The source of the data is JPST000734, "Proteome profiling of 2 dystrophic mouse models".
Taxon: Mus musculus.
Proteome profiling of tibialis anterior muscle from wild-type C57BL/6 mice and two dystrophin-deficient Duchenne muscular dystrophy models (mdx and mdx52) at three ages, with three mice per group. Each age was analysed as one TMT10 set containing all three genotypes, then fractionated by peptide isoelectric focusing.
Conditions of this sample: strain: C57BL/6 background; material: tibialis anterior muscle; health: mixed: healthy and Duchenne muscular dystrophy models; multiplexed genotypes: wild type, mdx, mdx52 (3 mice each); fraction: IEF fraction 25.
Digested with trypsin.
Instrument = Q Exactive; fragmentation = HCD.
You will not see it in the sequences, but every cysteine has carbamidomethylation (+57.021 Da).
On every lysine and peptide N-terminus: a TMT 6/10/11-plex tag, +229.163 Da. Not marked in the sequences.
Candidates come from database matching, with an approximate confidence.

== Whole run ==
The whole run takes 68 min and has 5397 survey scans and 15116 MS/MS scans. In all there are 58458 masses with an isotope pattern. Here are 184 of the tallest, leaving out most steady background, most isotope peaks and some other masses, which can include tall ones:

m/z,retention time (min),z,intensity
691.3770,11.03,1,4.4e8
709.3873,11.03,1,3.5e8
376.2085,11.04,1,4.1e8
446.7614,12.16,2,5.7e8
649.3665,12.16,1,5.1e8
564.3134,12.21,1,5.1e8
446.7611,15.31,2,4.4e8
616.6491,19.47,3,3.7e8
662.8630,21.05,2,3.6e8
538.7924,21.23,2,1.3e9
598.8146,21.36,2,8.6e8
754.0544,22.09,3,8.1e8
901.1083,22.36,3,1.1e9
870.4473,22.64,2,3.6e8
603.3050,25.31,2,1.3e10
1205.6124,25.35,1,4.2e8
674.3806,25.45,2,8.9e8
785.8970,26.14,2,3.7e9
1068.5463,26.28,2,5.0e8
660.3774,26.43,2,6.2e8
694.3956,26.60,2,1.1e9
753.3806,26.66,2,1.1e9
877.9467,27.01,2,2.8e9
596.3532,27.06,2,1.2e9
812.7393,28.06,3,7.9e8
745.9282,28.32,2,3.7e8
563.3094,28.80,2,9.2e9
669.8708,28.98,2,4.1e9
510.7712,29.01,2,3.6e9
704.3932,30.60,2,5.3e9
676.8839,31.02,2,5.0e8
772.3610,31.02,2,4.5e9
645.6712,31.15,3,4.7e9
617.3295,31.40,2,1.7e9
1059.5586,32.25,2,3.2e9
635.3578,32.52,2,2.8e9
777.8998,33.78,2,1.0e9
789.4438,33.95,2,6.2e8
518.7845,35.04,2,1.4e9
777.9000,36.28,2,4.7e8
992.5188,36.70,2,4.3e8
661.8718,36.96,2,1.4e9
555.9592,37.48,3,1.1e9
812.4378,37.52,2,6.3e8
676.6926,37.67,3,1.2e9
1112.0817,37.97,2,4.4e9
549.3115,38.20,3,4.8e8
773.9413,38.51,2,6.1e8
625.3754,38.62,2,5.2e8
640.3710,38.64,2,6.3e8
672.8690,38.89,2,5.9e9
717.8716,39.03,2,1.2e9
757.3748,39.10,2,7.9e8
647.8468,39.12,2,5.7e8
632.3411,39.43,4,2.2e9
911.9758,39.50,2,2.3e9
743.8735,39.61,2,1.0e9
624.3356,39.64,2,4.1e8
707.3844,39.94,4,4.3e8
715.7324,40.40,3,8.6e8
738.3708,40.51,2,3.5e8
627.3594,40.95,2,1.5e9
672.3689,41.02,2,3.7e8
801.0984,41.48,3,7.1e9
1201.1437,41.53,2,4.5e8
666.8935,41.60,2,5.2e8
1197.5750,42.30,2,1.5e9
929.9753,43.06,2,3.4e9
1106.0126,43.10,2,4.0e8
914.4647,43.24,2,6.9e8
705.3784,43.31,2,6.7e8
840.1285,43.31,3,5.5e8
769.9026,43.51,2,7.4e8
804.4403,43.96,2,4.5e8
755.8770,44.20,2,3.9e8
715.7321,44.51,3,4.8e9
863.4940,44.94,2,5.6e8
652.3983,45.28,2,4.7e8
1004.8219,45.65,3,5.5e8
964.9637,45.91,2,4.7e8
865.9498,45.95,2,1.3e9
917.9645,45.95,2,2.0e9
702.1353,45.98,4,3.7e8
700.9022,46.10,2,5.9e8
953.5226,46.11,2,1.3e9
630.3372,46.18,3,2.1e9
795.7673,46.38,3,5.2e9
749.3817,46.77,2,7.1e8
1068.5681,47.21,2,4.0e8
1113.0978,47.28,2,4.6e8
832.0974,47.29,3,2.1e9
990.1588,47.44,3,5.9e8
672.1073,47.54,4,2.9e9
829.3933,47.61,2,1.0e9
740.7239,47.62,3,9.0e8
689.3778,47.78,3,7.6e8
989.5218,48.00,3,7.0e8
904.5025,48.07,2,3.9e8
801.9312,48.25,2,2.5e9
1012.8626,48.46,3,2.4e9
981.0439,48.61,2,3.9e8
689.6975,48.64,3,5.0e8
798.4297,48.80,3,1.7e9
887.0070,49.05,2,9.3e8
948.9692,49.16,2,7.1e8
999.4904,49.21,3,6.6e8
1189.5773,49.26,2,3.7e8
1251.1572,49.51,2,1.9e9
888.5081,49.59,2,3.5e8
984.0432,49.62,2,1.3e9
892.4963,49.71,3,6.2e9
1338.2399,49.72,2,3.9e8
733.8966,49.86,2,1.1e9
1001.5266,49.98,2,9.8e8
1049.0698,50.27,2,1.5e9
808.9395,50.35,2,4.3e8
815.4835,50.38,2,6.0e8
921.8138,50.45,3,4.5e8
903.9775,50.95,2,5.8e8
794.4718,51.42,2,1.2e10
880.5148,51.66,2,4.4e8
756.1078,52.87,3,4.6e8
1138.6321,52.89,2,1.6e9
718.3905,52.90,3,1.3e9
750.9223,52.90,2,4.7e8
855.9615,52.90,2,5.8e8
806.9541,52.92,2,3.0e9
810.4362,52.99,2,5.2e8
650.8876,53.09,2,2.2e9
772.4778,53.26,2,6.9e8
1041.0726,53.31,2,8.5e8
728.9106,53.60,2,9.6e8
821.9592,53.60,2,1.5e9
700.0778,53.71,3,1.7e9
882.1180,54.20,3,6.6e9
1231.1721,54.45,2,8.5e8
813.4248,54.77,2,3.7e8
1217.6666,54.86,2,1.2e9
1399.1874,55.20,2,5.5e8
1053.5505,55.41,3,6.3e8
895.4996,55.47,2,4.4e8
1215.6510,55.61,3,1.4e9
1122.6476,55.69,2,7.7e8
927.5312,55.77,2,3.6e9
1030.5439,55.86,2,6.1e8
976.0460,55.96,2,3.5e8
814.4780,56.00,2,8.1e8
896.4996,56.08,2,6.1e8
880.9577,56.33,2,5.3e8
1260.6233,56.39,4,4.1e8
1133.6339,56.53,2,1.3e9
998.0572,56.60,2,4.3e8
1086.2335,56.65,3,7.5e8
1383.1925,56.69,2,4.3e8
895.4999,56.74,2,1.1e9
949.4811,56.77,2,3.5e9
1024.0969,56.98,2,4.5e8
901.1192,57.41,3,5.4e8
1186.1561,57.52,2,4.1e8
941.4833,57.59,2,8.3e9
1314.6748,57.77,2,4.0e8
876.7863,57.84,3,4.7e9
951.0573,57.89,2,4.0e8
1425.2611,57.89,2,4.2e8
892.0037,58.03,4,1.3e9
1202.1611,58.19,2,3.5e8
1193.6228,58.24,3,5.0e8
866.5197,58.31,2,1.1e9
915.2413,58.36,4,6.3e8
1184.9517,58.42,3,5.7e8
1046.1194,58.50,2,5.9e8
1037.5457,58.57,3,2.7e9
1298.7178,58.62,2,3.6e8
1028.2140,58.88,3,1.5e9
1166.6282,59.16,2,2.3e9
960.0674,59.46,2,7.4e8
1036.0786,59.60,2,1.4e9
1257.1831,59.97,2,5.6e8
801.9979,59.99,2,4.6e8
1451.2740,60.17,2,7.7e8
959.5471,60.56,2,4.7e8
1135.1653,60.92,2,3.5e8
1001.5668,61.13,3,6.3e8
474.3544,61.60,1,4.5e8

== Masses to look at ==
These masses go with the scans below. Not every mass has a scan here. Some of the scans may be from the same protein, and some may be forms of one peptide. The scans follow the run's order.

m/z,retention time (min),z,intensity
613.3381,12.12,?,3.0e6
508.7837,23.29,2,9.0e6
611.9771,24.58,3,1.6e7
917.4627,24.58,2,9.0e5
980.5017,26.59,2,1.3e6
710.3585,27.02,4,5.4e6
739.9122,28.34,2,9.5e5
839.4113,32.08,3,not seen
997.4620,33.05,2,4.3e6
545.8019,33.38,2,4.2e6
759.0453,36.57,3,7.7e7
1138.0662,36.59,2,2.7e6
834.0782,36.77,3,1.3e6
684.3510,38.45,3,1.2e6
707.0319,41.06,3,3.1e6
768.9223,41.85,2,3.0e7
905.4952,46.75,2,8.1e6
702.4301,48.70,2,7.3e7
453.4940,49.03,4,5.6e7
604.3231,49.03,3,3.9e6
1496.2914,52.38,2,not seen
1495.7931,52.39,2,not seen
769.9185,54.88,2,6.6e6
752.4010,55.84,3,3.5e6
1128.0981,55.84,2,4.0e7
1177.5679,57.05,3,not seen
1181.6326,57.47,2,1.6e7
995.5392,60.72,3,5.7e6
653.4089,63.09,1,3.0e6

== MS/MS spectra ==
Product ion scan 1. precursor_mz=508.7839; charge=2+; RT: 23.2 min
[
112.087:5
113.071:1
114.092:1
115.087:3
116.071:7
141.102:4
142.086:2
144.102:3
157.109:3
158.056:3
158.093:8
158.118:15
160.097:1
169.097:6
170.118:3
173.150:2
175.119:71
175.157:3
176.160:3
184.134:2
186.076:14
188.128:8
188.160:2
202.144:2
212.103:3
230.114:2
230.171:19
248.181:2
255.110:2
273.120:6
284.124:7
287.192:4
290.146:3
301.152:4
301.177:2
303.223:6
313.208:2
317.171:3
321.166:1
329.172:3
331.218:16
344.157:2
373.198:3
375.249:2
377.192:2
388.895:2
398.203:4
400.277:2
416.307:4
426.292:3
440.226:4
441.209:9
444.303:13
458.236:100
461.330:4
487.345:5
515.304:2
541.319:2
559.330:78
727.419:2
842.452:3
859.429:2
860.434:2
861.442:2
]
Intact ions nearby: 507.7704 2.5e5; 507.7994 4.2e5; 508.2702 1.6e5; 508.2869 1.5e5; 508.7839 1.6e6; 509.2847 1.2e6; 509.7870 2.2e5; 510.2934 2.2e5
Assignments:
175.119  y1 +R
290.146  y2 +D
458.236  y4 +PA
331.218  b1 +T
444.303  b2 +L
559.330  b3 +D
727.419  b5 +PA
842.452  b6 +D
157.109  y1-H2O
158.093  y1-NH3
273.120  y2-NH3
344.157  y3-NH3
440.226  y4-H2O
441.209  y4-NH3
426.292  b2-H2O
541.319  b3-H2O
303.223  a1
416.307  a2
141.102  PA-CO internal
169.097  PA internal
284.124  DPA internal
112.087  imm. R-NH3
230.171  intact tag
Possible identities: {"TLDPADR": "very strong"}

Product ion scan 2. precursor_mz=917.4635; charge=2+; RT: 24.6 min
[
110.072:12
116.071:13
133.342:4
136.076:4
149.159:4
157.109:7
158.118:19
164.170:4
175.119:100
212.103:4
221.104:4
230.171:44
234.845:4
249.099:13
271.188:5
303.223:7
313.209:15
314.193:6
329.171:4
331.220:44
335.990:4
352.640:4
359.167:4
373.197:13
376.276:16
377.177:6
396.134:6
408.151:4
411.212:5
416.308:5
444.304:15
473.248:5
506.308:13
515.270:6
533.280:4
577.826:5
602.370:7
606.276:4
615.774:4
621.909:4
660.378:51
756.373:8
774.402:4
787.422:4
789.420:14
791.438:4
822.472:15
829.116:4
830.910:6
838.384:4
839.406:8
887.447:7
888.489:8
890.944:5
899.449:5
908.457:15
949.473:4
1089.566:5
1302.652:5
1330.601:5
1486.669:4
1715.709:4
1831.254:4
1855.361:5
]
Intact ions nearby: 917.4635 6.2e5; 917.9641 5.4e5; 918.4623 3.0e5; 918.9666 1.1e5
Assignments:
175.119  y1 +R
533.280  y4 +SDR
331.220  b1 +T
444.304  b2 +L
660.378  b4 +TD
789.420  b5 +E
888.489  b6 +V
1089.566  b8 +NS
157.109  y1-H2O
313.209  y2-H2O
314.193  y2-NH3
515.270  y4-H2O
1486.669  b12-NH3
303.223  a1
416.308  a2
908.457  prec-H2O++
359.167  SDR internal
230.171  intact tag
Possible identities: {"TLTDEVNSPDSDRR": "very strong"}

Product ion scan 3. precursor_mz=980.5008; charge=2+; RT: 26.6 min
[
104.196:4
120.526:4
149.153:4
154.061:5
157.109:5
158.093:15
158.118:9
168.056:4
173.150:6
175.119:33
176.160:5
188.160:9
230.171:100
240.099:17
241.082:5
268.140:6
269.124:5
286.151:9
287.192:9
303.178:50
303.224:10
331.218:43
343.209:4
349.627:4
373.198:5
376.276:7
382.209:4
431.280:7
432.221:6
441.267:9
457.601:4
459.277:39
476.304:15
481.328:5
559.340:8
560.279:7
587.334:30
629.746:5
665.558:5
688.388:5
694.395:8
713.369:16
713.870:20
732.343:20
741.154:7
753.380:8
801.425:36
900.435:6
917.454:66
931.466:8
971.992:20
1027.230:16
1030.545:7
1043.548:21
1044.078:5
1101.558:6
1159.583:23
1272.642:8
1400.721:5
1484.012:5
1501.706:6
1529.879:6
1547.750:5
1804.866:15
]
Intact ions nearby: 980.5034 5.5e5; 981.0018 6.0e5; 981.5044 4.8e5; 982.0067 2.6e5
Assignments:
175.119  y1 +R
303.178  y2 +Q
432.221  y3 +E
560.279  y4 +Q
801.425  y6 +LQ
1043.548  y8 +IE
331.218  b1 +T
459.277  b2 +Q
587.334  b3 +Q
688.388  b4 +T
917.454  b6 +ND
1030.545  b7 +I
1159.583  b8 +E
1400.721  b10 +LQ
157.109  y1-H2O
158.093  y1-NH3
286.151  y2-NH3
441.267  b2-H2O
900.435  b6-NH3
303.224  a1
431.280  a2
559.340  a3
971.992  prec-NH3++
230.171  intact tag
Possible identities: {"TQQTNDIELQQEQR": "very strong"}

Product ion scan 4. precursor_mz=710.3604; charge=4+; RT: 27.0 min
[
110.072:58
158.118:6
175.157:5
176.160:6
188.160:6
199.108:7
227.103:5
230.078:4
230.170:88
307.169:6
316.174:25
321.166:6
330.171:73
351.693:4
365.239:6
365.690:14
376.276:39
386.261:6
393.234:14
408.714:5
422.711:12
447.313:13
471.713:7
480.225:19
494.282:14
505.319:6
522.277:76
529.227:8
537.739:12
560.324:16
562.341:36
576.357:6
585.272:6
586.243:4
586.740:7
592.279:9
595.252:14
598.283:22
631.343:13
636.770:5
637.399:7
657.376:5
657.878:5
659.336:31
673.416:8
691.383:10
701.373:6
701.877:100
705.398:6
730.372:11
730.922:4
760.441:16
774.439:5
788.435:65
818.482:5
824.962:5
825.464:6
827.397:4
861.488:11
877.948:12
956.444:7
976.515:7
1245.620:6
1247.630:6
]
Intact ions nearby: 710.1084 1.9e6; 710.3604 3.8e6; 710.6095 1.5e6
Assignments:
376.276  y1 +K
505.319  y2 +E
562.341  y3 +G
691.383  y4 +E
788.435  y5 +P
730.922  y9++
774.439  y10++ +S
824.962  y11++ +T
393.234  b1 +Y
522.277  b2 +E
659.336  b3 +H
330.171  b3++
730.372  b4 +A
365.690  b4++
422.711  b5++ +N
480.225  b6++ +D
537.739  b7++ +D
595.252  b8++ +D
321.166  b3-H2O++
827.397  b5-NH3
471.713  b6-NH3++
529.227  b7-NH3++
586.243  b8-H2O++
586.740  b8-NH3++
636.770  b9-H2O++
365.239  a1
494.282  a2
631.343  a3
199.108  PE-CO internal
227.103  PE internal
230.078  ND internal
560.324  KSD internal
657.376  KSDP internal
110.072  imm. H
230.170  intact tag
825.464  y11++ isotope
Possible identities: {"YEHANDDDTSLKSDPEGEK picked at isotope +1": "very strong"}

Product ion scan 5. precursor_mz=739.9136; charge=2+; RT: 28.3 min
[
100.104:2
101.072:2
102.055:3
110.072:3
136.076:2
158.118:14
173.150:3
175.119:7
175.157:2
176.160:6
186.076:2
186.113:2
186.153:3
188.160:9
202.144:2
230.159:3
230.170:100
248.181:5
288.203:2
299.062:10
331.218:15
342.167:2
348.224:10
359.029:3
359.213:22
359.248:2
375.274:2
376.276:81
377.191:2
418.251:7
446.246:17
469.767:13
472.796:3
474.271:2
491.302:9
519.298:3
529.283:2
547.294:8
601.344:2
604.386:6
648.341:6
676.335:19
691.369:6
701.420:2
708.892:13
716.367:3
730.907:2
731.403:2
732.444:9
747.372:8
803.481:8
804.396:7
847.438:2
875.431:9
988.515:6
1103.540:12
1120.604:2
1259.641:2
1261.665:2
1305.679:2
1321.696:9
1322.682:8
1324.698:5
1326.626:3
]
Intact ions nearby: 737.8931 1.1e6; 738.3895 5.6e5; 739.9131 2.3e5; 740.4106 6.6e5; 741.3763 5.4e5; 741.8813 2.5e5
Assignments:
376.276  y1 +K
491.302  y2 +D
604.386  y3 +L
732.444  y5 +GA
803.481  y6 +A
1120.604  y9 +STE
359.213  b1 +E
446.246  b2 +S
547.294  b3 +T
676.335  b4 +E
747.372  b5 +A
804.396  b6 +G
875.431  b7 +A
988.515  b8 +L
1103.540  b9 +D
359.248  y1-NH3
474.271  y2-NH3
529.283  b3-H2O
331.218  a1
418.251  a2
519.298  a3
648.341  a4
847.438  a7
730.907  prec-H2O++
102.055  imm. E
230.170  intact tag
731.403  prec-H2O++ isotope
Possible identities: {"ESTEAGALDK": "very strong"}

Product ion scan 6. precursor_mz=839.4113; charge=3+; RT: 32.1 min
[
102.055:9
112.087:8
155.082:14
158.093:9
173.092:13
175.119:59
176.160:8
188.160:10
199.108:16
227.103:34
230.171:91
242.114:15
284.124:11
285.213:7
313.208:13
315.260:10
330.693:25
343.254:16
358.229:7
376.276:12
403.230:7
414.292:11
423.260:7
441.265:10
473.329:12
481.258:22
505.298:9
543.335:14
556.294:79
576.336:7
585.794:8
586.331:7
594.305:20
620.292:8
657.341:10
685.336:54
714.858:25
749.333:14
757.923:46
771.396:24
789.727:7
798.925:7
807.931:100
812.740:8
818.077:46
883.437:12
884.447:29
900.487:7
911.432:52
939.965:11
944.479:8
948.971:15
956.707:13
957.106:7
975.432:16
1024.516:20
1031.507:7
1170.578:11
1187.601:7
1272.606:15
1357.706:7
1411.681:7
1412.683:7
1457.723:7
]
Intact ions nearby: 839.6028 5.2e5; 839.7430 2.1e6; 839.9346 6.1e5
Assignments:
175.119  y1 +R
403.230  y3 +VE
330.693  y5++ +TR
481.258  y8++ +ATE
1187.601  y10 +PE
594.305  y10++
714.858  y13++ +PGS
771.396  y14++ +L
884.447  y16++ +PE
948.971  y17++ +E
620.292  b3 +M[Oxidation]QD
749.333  b4 +E
975.432  b6 +PE
158.093  y1-NH3
944.479  y8-NH3
1170.578  y10-NH3
585.794  y10-NH3++
1411.681  y13-NH3
939.965  y17-H2O++
441.265  b2-CH4SO
556.294  b3-CH4SO
685.336  b4-CH4SO
911.432  b6-CH4SO
1024.516  b7-CH4SO
818.077  prec-CH4SO+++
242.114  PGS internal
102.055  imm. E
112.087  imm. R-NH3
230.171  intact tag
1412.683  y13-NH3 isotope
Possible identities: {"M[Oxidation]QDEPELPGSPEATETRVER": "strong"}

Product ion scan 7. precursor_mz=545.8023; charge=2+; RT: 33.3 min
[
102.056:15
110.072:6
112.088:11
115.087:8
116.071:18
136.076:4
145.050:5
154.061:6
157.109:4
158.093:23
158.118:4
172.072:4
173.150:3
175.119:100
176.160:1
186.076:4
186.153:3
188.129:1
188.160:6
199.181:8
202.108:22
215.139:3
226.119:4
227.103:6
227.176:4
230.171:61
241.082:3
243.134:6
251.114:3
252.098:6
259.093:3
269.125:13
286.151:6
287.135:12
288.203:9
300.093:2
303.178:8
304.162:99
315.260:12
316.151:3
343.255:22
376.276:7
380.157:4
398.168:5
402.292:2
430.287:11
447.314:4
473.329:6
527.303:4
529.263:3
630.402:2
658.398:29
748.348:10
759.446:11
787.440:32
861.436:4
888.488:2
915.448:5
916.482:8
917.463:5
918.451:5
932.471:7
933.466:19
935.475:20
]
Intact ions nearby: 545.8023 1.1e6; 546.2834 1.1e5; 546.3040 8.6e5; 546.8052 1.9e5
Assignments:
175.119  y1 +R
304.162  y2 +E
748.348  y6
343.255  b1 +L
430.287  b2 +S
658.398  b4 +DI
787.440  b5 +E
916.482  b6 +E
157.109  y1-H2O
158.093  y1-NH3
286.151  y2-H2O
287.135  y2-NH3
529.263  y4-NH3
527.303  b3-H2O
315.260  a1
402.292  a2
630.402  a4
759.446  a5
888.488  a6
215.139  IE-CO internal
241.082  EE-H2O internal
243.134  IE internal
259.093  EE internal
316.151  SDI internal
102.056  imm. E
112.088  imm. R-NH3
230.171  intact tag
Possible identities: {"LSDIEER": "weak", "ISDLEER": "very weak", "LSDLEER": "very weak"}
I/L variants: identical fragment masses.

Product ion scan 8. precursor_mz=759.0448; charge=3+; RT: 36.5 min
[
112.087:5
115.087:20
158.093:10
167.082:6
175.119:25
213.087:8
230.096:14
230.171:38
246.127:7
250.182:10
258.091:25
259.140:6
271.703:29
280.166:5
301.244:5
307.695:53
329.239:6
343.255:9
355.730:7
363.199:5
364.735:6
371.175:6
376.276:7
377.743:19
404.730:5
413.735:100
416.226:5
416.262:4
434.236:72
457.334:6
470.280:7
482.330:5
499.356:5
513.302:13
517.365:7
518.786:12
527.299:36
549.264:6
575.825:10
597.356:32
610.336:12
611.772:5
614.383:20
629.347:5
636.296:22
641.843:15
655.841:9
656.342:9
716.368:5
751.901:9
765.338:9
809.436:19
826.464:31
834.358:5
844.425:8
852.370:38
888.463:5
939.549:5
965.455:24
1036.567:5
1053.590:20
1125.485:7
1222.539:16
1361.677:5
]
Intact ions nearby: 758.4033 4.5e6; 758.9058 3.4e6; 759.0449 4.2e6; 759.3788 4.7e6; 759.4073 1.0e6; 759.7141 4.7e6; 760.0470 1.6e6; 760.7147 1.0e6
Assignments:
175.119  y1 +R
363.199  y3 +ST
434.236  y4 +A
549.264  y5 +D
636.296  y6 +S
765.338  y7 +E
852.370  y8 +S
965.455  y9 +L
1125.485  y10 +C
1222.539  y11 +P
611.772  y11++
343.255  b1 +L
499.356  b2 +R
250.182  b2++
614.383  b3 +D
307.695  b3++
826.464  b5 +PD
413.735  b5++
939.549  b6 +I
470.280  b6++
1053.590  b7 +N
527.299  b7++
575.825  b8++ +P
655.841  b9++ +C
158.093  y1-NH3
259.140  y2-NH3
416.226  y4-H2O
834.358  y8-H2O
482.330  b2-NH3
597.356  b3-NH3
809.436  b5-NH3
404.730  b5-H2O++
1036.567  b7-NH3
518.786  b7-NH3++
213.087  DP internal
230.096  PC-CO internal
258.091  PC internal
371.175  PCL internal
112.087  imm. R-NH3
230.171  intact tag
656.342  b9++ isotope
Possible identities: {"LRDPDINPCLSESDASTR": "very strong"}

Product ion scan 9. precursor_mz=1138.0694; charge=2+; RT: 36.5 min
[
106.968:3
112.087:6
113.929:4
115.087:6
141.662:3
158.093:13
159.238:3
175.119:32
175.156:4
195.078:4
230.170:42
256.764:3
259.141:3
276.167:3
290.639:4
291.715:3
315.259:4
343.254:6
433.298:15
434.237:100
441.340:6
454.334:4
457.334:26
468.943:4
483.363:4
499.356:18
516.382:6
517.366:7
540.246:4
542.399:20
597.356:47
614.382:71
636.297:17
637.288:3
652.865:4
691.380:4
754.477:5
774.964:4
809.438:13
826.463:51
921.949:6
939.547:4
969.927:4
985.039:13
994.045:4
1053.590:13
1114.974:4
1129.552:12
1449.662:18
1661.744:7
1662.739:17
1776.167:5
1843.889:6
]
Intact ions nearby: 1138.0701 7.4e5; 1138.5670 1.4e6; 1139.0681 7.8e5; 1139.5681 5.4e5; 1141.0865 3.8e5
The same neutral mass as scan 8, at another charge and at about the same time. The peaks in common include that scan's b2, b3, b5, b6, b7, y1, y4 and y6.
Assignments:
175.119  y1 +R
276.167  y2 +T
434.237  y4 +AS
636.297  y6 +SD
1449.662  y13
1661.744  y15 +PD
343.254  b1 +L
499.356  b2 +R
614.382  b3 +D
826.463  b5 +PD
939.547  b6 +I
1053.590  b7 +N
158.093  y1-NH3
259.141  y2-NH3
597.356  b3-NH3
809.438  b5-NH3
315.259  a1
1129.552  prec-NH3++
112.087  imm. R-NH3
230.170  intact tag
Possible identities: {"LRDPDINPCLSESDASTR": "very strong"}

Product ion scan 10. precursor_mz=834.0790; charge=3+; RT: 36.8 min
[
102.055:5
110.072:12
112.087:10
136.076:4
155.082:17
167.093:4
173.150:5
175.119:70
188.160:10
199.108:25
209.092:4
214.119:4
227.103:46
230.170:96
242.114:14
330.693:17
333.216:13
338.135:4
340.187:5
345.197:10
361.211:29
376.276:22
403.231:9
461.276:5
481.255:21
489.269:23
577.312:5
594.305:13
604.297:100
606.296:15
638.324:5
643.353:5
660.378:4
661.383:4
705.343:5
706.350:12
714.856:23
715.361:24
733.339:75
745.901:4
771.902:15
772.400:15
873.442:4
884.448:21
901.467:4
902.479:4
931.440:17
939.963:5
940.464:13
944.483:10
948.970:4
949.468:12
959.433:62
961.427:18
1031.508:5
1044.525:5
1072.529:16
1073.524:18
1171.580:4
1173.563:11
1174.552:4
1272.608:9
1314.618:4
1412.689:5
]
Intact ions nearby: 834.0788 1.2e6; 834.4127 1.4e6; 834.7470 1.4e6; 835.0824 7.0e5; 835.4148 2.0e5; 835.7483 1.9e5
Compared with scan 6, this peptide measures about 16.00 Da lighter. Recurring here: that scan's y1, y3, y5++, y8++, y10++, y13++, y16++ and y17++. Shifted by that mass: that scan's b3 to 604.297, b4 to 733.339, b6 to 959.433.
Assignments:
175.119  y1 +R
403.231  y3 +VE
660.378  y5 +TR
330.693  y5++
481.255  y8++ +ATE
594.305  y10++ +PE
714.856  y13++ +PGS
884.448  y16++ +PEL
948.970  y17++ +E
361.211  b1 +M
489.269  b2 +Q
604.297  b3 +D
733.339  b4 +E
959.433  b6 +PE
1072.529  b7 +L
643.353  y5-NH3
772.400  y6-NH3
873.442  y7-NH3
944.483  y8-NH3
1073.524  y9-NH3
1314.618  y12-NH3
706.350  y13-NH3++
939.963  y17-H2O++
940.464  y17-NH3++
333.216  a1
461.276  a2
705.343  a4
931.440  a6
1044.525  a7
155.082  PG internal
199.108  EP-CO internal
209.092  EP-H2O internal
227.103  EP internal
242.114  PGS internal
340.187  PEL internal
102.055  imm. E
112.087  imm. R-NH3
230.170  intact tag
715.361  y13++ isotope
Possible identities: {"MQDEPELPGSPEATETRVER": "very strong"}

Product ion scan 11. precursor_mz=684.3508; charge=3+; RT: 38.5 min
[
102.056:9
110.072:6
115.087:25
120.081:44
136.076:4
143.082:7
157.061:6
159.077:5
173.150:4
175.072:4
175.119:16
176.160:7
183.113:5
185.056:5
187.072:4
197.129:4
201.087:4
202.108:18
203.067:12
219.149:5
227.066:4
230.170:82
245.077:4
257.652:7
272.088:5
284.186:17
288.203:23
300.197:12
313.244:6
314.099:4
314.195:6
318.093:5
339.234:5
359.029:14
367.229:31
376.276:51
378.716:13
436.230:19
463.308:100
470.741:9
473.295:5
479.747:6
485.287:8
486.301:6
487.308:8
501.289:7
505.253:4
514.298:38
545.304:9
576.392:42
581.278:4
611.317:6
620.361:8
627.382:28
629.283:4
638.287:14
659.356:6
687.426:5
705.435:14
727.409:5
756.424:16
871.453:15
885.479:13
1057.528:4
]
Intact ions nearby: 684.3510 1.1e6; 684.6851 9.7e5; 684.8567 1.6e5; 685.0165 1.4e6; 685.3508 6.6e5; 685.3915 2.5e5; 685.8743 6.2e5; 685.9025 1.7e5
Assignments:
376.276  y1 +K
463.308  y2 +S
576.392  y3 +L
705.435  y4 +E
367.229  b1 +H
514.298  b2 +F
257.652  b2++
627.382  b3 +L
314.195  b3++
756.424  b4 +E
378.716  b4++
871.453  b5 +D
436.230  b5++
479.747  b6++ +S
638.287  b9++ +SDD
687.426  y4-H2O
470.741  b6-H2O++
629.283  b9-H2O++
339.234  a1
486.301  a2
157.061  SS-H2O internal
159.077  DA-CO internal
175.072  SS internal
185.056  DS-H2O internal
187.072  DA internal
201.087  AE internal
203.067  DS internal
227.066  ED-H2O internal
245.077  ED internal
318.093  SDD internal
102.056  imm. E
110.072  imm. H
120.081  imm. F
230.170  intact tag
Possible identities: {"HFLEDSSDDAELSK": "very strong"}

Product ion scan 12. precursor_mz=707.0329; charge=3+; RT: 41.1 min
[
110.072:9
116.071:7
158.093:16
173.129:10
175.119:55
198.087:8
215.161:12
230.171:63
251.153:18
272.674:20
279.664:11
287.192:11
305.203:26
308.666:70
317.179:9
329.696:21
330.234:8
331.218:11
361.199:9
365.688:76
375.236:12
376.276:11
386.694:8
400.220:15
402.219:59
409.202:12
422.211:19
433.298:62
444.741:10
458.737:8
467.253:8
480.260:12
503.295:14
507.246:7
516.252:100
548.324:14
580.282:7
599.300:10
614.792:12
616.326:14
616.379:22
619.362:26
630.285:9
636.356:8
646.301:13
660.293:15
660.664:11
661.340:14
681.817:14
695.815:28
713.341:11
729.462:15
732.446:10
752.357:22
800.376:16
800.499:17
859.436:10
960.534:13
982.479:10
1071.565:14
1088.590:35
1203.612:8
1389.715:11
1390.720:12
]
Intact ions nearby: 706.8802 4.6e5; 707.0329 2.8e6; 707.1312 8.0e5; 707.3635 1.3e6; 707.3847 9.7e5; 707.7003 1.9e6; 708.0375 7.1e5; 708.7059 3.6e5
Assignments:
175.119  y1 +R
375.236  y3 +SI
503.295  y4 +Q
616.379  y5 +I
729.462  y6 +L
800.499  y7 +A
960.534  y8 +C
1088.590  y9 +Q
1203.612  y10 +D
1389.715  y12 +SV
859.436  y15++ +RGD
287.192  b1 +G
402.219  b2 +N[Deamidated]
279.664  b3++ +R
365.688  b5++ +GD
409.202  b6++ +S
458.737  b7++ +V
516.252  b8++ +D
580.282  b9++ +Q
660.293  b10++ +C
695.815  b11++ +A
752.357  b12++ +L
158.093  y1-NH3
1071.565  y9-NH3
713.341  b5-NH3
800.376  b6-NH3
507.246  b8-H2O++
230.171  intact tag
1390.720  y12 isotope
Possible identities: {"GN[Deamidated]RGDSVDQCALIQSIR": "very strong"}

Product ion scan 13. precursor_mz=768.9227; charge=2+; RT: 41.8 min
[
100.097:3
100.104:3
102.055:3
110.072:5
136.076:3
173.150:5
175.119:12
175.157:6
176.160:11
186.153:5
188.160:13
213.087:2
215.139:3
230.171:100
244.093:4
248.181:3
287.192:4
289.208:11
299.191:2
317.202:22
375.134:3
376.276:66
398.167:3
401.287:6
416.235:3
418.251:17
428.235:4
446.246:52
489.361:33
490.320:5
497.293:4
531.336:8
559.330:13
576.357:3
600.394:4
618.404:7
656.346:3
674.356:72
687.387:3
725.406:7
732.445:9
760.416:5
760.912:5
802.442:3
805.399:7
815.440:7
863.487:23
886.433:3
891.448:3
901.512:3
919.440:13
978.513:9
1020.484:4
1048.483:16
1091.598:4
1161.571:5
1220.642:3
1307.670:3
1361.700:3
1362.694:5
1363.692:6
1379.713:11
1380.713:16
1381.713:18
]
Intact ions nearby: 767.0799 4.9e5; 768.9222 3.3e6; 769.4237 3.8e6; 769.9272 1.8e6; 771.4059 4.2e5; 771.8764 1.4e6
Assignments:
376.276  y1 +K
489.361  y2 +I
618.404  y3 +E
732.445  y4 +N
863.487  y5 +M
978.513  y6 +D
1091.598  y7 +I
1220.642  y8 +E
317.202  b1 +S
446.246  b2 +E
559.330  b3 +I
674.356  b4 +D
805.399  b5 +M
919.440  b6 +N
1048.483  b7 +E
1161.571  b8 +I
600.394  y3-H2O
428.235  b2-H2O
656.346  b4-H2O
289.208  a1
418.251  a2
531.336  a3
891.448  a6
1020.484  a7
244.093  NE internal
375.134  MNE internal
102.055  imm. E
230.171  intact tag
Possible identities: {"SEIDMNEIK": "very strong"}

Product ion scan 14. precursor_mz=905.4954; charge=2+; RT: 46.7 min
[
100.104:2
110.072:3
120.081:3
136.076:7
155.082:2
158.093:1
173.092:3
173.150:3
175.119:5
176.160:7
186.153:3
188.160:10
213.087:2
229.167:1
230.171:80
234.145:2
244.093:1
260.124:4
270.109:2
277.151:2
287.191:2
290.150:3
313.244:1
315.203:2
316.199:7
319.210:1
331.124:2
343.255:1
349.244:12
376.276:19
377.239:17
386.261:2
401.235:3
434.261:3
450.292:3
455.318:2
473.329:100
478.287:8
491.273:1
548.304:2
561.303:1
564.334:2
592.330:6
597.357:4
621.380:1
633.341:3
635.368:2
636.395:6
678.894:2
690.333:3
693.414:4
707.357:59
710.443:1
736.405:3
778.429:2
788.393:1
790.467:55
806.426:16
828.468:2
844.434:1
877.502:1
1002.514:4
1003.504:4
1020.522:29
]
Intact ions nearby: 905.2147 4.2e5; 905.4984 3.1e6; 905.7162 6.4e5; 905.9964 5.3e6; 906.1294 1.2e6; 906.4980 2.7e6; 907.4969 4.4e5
Assignments:
376.276  y1 +K
473.329  y2 +P
636.395  y3 +Y
693.414  y4 +G
790.467  y5 +P
377.239  b1 +F
478.287  b2 +T
592.330  b3 +N
707.357  b4 +D
806.426  b5 +V
1020.522  b7 +VD
455.318  y2-H2O
690.333  b4-NH3
1002.514  b7-H2O
1003.504  b7-NH3
349.244  a1
450.292  a2
564.334  a3
778.429  a5
155.082  PG internal
213.087  DP internal
270.109  DPG internal
331.124  TND internal
120.081  imm. F
136.076  imm. Y
230.171  intact tag
Possible identities: {"FTNDVVDPGYPK": "very strong"}

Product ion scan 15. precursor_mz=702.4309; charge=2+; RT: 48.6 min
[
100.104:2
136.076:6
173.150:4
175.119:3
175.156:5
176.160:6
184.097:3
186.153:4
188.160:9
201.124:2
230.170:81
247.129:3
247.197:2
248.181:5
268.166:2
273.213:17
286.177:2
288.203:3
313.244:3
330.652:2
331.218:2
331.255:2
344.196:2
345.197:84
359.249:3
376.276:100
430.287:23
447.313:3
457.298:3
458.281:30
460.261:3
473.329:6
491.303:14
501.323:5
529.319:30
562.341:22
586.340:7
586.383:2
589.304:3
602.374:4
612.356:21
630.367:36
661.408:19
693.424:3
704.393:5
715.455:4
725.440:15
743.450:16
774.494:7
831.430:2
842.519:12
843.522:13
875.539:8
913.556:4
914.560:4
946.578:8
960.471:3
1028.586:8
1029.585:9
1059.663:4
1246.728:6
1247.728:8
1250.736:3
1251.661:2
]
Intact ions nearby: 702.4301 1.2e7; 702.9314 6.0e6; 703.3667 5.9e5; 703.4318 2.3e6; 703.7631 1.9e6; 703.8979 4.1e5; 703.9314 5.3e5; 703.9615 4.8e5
Assignments:
376.276  y1 +K
491.303  y2 +D
562.341  y3 +A
661.408  y4 +V
774.494  y5 +I
875.539  y6 +T
946.578  y7 +A
1059.663  y8 +I
345.197  b1 +D
458.281  b2 +I
529.319  b3 +A
630.367  b4 +T
743.450  b5 +I
842.519  b6 +V
913.556  b7 +A
1028.586  b8 +D
359.249  y1-NH3
612.356  b4-H2O
725.440  b5-H2O
430.287  a2
501.323  a3
602.374  a4
715.455  a5
693.424  prec-H2O++
268.166  IAT-H2O internal
286.177  IAT internal
230.170  intact tag
843.522  b6 isotope
914.560  b7 isotope
1029.585  b8 isotope
Possible identities: {"DIATIVADK": "very strong"}

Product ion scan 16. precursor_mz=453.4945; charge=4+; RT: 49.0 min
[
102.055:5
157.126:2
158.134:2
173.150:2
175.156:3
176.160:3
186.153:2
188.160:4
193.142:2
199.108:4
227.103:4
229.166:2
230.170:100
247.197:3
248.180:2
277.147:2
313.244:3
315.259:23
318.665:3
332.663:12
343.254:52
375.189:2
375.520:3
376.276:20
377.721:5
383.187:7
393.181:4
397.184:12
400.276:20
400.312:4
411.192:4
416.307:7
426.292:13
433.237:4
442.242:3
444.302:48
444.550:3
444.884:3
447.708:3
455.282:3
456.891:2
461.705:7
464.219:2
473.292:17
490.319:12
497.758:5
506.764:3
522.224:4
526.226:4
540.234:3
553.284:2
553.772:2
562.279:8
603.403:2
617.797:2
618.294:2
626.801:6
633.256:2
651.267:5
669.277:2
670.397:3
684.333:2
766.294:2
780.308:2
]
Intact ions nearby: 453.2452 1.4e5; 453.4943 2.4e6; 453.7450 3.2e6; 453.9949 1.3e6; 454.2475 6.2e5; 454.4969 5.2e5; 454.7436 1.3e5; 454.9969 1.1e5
Assignments:
376.276  y1 +K
490.319  y2 +N
603.403  y3 +L
442.242  y5++ +E[Cation:Ca]I
506.764  y6++ +E
684.333  y9++ +PEE
343.254  b1 +L
444.302  b2 +T
670.397  b4 +PE
473.292  y2-NH3
433.237  y5-H2O++
497.758  y6-H2O++
562.279  y7-H2O++
626.801  y8-H2O++
426.292  b2-H2O
315.259  a1
416.307  a2
199.108  TP internal
227.103  PE internal
102.055  imm. E
230.170  intact tag
Possible identities: {"LTPEEEEILNK + a calcium ion in place of two protons (+37.947 Da) (site open)": "strong"}

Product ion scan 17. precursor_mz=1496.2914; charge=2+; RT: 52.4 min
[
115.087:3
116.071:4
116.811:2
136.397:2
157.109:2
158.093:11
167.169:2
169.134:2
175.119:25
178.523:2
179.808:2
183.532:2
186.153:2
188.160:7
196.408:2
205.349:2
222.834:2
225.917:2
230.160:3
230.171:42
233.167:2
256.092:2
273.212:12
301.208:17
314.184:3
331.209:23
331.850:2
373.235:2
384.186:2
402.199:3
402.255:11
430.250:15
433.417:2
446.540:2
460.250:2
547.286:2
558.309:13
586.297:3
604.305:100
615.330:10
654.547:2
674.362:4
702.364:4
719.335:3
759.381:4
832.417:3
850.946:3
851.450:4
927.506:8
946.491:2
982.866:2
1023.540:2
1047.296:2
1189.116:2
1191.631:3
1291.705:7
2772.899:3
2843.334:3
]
Assignments:
175.119  y1 +R
331.209  y3 +GV
460.250  y4 +E
547.286  y5 +S
604.305  y6 +G
719.335  y7 +D
832.417  y8 +I
1191.631  y11 +VFL
301.208  b1 +A
430.250  b2 +E
558.309  b3 +Q
615.330  b4 +G
702.364  b5 +S
759.381  b6 +G
850.946  b13++
1023.540  b16++ +VVF
157.109  y1-H2O
158.093  y1-NH3
314.184  y3-NH3
586.297  y6-H2O
273.212  a1
402.255  a2
230.171  intact tag
851.450  b13++ isotope
Possible identities: {"AEQGSGPVSGEKDVVFLIDGSEGVR picked at isotope +1": "strong"}

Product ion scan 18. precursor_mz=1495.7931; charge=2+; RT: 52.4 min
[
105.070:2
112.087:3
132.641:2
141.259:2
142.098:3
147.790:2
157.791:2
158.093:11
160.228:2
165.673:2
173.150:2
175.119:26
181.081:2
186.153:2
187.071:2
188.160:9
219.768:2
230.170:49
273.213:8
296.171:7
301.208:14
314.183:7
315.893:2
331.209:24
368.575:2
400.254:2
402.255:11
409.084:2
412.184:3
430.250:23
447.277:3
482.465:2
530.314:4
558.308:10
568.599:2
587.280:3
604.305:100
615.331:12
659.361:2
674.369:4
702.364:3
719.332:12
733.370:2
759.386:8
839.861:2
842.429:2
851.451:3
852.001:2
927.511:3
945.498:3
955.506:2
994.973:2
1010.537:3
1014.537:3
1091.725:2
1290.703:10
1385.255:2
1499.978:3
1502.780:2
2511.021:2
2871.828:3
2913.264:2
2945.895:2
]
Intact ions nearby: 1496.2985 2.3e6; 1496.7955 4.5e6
Assignments:
175.119  y1 +R
331.209  y3 +GV
604.305  y6 +GSE
719.332  y7 +D
945.498  y9 +LI
1290.703  y12 +VVF
301.208  b1 +A
430.250  b2 +E
558.308  b3 +Q
615.331  b4 +G
702.364  b5 +S
759.386  b6 +G
955.506  b8 +PV
158.093  y1-NH3
314.183  y3-NH3
587.280  y6-NH3
842.429  b13-NH3++
1014.537  b16-H2O++
273.213  a1
402.255  a2
530.314  a3
674.369  a5
927.511  a8
187.071  GE internal
659.361  GEKD internal
112.087  imm. R-NH3
230.170  intact tag
Possible identities: {"AEQGSGPVSGEKDVVFLIDGSEGVR": "very strong"}

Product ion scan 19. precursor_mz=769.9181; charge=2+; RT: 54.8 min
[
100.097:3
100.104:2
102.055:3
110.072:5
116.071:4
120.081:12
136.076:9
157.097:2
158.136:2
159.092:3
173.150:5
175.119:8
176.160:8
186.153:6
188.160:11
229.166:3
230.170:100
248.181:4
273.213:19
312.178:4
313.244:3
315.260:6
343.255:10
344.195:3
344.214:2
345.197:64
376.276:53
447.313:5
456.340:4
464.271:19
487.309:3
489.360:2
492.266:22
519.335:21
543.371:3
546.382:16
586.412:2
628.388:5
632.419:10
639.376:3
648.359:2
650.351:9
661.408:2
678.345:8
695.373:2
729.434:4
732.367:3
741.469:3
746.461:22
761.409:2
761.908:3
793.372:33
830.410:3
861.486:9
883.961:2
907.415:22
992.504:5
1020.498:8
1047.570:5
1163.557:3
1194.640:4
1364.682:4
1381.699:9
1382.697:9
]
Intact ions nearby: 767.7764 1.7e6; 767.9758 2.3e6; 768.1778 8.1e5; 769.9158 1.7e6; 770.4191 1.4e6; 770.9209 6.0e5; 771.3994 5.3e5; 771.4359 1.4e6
Assignments:
376.276  y1 +K
519.335  y2 +E[Methyl]
632.419  y3 +L
746.461  y4 +N
861.486  y5 +D
1047.570  y6 +W
1194.640  y7 +F
345.197  b1 +D
492.266  b2 +F
678.345  b3 +W
793.372  b4 +D
907.415  b5 +N
1020.498  b6 +L
1163.557  b7 +E[Methyl]
729.434  y4-NH3
464.271  a2
650.351  a3
992.504  a6
761.409  prec-NH3++
120.081  imm. F
159.092  imm. W
230.170  intact tag
761.908  prec-NH3++ isotope
Possible identities: {"DFWDNLE[Methyl]K": "strong"}

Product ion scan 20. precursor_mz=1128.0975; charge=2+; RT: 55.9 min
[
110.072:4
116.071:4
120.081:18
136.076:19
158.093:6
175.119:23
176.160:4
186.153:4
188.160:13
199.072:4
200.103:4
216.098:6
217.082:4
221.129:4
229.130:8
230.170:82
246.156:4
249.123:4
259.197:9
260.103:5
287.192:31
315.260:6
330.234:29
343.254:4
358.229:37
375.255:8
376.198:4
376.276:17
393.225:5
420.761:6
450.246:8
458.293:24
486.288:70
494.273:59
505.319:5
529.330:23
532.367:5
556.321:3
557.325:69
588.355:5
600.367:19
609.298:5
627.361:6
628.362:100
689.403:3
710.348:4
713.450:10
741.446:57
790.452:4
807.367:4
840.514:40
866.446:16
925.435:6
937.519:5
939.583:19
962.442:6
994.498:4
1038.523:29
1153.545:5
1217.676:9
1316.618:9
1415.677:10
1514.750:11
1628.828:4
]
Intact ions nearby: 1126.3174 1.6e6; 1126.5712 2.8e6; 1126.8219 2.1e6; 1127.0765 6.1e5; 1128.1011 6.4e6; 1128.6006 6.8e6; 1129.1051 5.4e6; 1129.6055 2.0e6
Assignments:
175.119  y1 +R
246.156  y2 +A
393.225  y3 +F
494.273  y4 +T
609.298  y5 +D
710.348  y6 +T
925.435  y8 +TN
1038.523  y9 +I
1153.545  y10 +D
1316.618  y11 +Y
1415.677  y12 +V
1514.750  y13 +V
287.192  b1 +G
358.229  b2 +A
486.288  b3 +Q
557.325  b4 +A
628.362  b5 +A
741.446  b6 +I
840.514  b7 +V
939.583  b8 +V
1217.676  b10 +YD
158.093  y1-NH3
229.130  y2-NH3
376.198  y3-NH3
807.367  y7-NH3
259.197  a1
330.234  a2
458.293  a3
529.330  a4
600.367  a5
713.450  a6
199.072  TD-H2O internal
200.103  AQ internal
216.098  TN internal
217.082  TD internal
221.129  TF-CO internal
249.123  TF internal
120.081  imm. F
136.076  imm. Y
230.170  intact tag
Possible identities: {"GAQAAIVVYDITNTDTFAR": "very strong"}

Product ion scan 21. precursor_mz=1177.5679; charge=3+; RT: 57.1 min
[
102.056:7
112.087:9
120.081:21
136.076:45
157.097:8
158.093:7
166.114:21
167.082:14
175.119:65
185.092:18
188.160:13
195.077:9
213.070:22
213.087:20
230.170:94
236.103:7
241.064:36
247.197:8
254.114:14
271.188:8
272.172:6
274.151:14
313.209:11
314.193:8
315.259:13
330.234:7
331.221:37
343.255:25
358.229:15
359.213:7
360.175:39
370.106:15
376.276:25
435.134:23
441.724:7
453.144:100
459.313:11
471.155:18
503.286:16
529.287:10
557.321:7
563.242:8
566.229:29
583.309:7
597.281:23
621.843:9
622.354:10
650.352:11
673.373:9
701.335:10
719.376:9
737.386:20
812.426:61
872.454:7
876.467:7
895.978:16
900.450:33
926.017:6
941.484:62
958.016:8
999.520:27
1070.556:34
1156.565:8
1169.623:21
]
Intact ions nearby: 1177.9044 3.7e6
Assignments:
175.119  y1 +R
331.221  y2 +R
166.114  y2++
274.151  y4++ +TD
360.175  y6++ +GD
343.255  b1 +I
503.286  b2 +C
650.352  b3 +F
737.386  b4 +S
900.450  b5 +Y
999.520  b6 +V
1070.556  b7 +A
1169.623  b8 +V
158.093  y1-NH3
313.209  y2-H2O
314.193  y2-NH3
529.287  y4-H2O
701.335  y6-H2O
719.376  b4-H2O
315.259  a1
622.354  a3
872.454  a5
583.309  PSVALD internal
112.087  imm. R-NH3
120.081  imm. F
136.076  imm. Y
230.170  intact tag
Possible identities: {"ICFSYVAVPSSYSPSVALDYM[Oxidation]LDGDTDRR picked at isotope +1": "moderate", "ICFSYVAVP[Oxidation]SSYSPSVALDYMLDGDTDRR picked at isotope +1": "very weak", "ICFSYVAVPSSYSP[Oxidation]SVALDYMLDGDTDRR picked at isotope +1": "very weak"}
The doubt is over which residue is modified.

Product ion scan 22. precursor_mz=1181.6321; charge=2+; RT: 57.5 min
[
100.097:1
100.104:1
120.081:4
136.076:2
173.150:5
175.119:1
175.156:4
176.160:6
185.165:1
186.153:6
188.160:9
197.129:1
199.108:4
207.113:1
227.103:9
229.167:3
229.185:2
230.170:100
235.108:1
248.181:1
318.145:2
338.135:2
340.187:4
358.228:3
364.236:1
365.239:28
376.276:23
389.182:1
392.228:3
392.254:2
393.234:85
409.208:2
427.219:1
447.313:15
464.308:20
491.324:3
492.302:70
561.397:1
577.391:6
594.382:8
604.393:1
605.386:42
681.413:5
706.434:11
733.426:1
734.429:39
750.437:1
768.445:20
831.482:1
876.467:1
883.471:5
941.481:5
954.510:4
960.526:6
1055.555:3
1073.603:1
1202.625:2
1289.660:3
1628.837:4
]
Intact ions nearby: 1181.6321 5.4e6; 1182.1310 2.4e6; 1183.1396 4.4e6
Assignments:
376.276  y1 +K
447.313  y2 +A
594.382  y3 +F
681.413  y4 +S
768.445  y5 +S
883.471  y6 +D
954.510  y7 +A
1055.555  y8 +T
1202.625  y9 +F
1289.660  y10 +S
1628.837  y13 +PEI
393.234  b1 +Y
492.302  b2 +V
605.386  b3 +L
734.429  b4 +E
831.482  b5 +P
960.526  b6 +E
1073.603  b7 +I
750.437  y5-H2O
365.239  a1
464.308  a2
577.391  a3
706.434  a4
199.108  EP-CO internal
207.113  SF-CO internal
227.103  EP internal
235.108  SF internal
340.187  LEP internal
427.219  PEIS internal
120.081  imm. F
136.076  imm. Y
230.170  intact tag
Possible identities: {"YVLEPEISFTADSSFAK": "very strong"}

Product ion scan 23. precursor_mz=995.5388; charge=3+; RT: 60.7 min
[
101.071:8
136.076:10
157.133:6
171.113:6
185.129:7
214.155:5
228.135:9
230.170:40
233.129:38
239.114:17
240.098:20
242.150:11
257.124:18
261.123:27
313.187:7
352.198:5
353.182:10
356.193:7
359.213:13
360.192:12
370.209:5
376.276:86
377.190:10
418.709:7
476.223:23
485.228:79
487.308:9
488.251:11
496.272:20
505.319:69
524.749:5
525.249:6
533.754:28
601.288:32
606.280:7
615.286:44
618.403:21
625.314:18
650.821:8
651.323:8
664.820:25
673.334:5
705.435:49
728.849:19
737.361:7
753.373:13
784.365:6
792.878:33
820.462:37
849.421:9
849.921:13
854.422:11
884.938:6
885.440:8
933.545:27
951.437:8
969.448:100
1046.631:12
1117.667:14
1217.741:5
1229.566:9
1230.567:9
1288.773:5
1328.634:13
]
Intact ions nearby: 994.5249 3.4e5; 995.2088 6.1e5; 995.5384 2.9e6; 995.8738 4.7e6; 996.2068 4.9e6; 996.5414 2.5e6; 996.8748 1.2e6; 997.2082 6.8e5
Assignments:
376.276  y1 +K
505.319  y2 +E
618.403  y3 +L
705.435  y4 +S
820.462  y5 +D
933.545  y6 +L
1046.631  y7 +I
1117.667  y8 +A
359.213  b1 +E
496.272  b2 +H
625.314  b3 +E
753.373  b4 +Q
377.190  b4++
854.422  b5 +T
969.448  b6 +D
485.228  b6++
533.754  b7++ +P
1229.566  b8 +Y
615.286  b8++
1328.634  b9 +V
664.820  b9++
728.849  b10++ +Q
792.878  b11++ +Q
849.421  b12++ +I
884.938  b13++ +A
487.308  y2-H2O
418.709  b5-H2O++
951.437  b6-H2O
476.223  b6-H2O++
524.749  b7-H2O++
606.280  b8-H2O++
784.365  b11-NH3++
157.133  IA-CO internal
171.113  AV internal
185.129  IA internal
214.155  QI-CO internal
228.135  VQ internal
233.129  PY-CO internal
242.150  QI internal
257.124  QQ internal
261.123  PY internal
313.187  QIA internal
356.193  VQQ internal
360.192  PYV internal
370.209  QQI internal
488.251  PYVQ internal
101.071  imm. Q
136.076  imm. Y
230.170  intact tag
525.249  b7-H2O++ isotope
849.921  b12++ isotope
885.440  b13++ isotope
1230.567  b8 isotope
Possible identities: {"EHEQTDPYVQQIAVAILDSLEK": "very strong"}

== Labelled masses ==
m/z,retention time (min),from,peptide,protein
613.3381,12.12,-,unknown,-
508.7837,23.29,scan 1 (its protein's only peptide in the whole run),TLDPADR,Itga7 (rests on one peptide)
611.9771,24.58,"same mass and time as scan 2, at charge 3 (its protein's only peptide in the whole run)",TLTDEVNSPDSDRR,Smarcc2 (rests on one peptide)
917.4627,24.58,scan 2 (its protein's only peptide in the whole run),TLTDEVNSPDSDRR,Smarcc2 (rests on one peptide)
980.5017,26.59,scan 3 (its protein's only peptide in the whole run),TQQTNDIELQQEQR,Manba (rests on one peptide)
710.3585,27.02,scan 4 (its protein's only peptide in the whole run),YEHANDDDTSLKSDPEGEK picked at isotope +1,Pdxdc1 (rests on one peptide)
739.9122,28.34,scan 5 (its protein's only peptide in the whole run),ESTEAGALDK,Cul7 (rests on one peptide)
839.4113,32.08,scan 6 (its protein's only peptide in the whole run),M[Oxidation]QDEPELPGSPEATETRVER,Jsrp1 (rests on one peptide)
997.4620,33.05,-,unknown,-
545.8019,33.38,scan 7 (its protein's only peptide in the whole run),LSDIEER (I or L uncertain),Myh10 (or a close relative) (rests on one peptide)
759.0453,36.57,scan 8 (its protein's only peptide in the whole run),LRDPDINPCLSESDASTR,Chchd7 (rests on one peptide)
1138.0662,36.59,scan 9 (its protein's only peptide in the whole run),LRDPDINPCLSESDASTR,Chchd7 (rests on one peptide)
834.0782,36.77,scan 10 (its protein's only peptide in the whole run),MQDEPELPGSPEATETRVER,Jsrp1 (rests on one peptide)
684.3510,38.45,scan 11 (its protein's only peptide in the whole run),HFLEDSSDDAELSK,Septin4 (rests on one peptide)
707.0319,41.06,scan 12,GN[Deamidated]RGDSVDQCALIQSIR,Col6a3
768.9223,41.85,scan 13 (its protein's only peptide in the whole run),SEIDMNEIK,Anxa1 (rests on one peptide)
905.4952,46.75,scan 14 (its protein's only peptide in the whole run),FTNDVVDPGYPK,Prg4 (rests on one peptide)
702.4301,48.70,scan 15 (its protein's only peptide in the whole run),DIATIVADK,Sbds (rests on one peptide)
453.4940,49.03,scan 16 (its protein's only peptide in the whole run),LTPEEEEILNK + a calcium ion in place of two protons (+37.947 Da) (site open),Rps8 (rests on one peptide)
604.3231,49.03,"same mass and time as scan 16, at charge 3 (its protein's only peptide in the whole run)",LTPEEEEILNK with a calcium ion in place of two protons (+37.947 Da); the site is not settled,Rps8 (rests on one peptide)
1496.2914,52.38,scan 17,AEQGSGPVSGEKDVVFLIDGSEGVR picked at isotope +1,Col6a3
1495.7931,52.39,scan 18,AEQGSGPVSGEKDVVFLIDGSEGVR,Col6a3
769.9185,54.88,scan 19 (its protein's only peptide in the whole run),DFWDNLE[Methyl]K,Apoa1 (rests on one peptide)
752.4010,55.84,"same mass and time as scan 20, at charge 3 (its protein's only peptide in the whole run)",GAQAAIVVYDITNTDTFAR,Rab5c (rests on one peptide)
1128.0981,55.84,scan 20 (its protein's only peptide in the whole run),GAQAAIVVYDITNTDTFAR,Rab5c (rests on one peptide)
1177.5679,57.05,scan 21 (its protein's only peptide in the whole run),ICFSYVAVPSSYSPSVALDYM[Oxidation]LDGDTDRR picked at isotope +1 (site uncertain),Itga7 (rests on one peptide)
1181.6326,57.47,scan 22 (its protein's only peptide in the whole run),YVLEPEISFTADSSFAK,Uggt1 (rests on one peptide)
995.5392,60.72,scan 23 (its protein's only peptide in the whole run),EHEQTDPYVQQIAVAILDSLEK,Zyg11b (rests on one peptide)
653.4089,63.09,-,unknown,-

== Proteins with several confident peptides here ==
- Scans 1 and 21: 2 peptides of Integrin alpha-7 (Itga7, Q61738). These scans cover residues 287-293 and 551-579 of its 1179 residues.
- Scans 12, 17 and 18: 2 peptides of Collagen alpha-3(VI) chain (Col6a3, E9PWQ3). These scans cover residues 1014-1038 and 2365-2381 of its 3284 residues.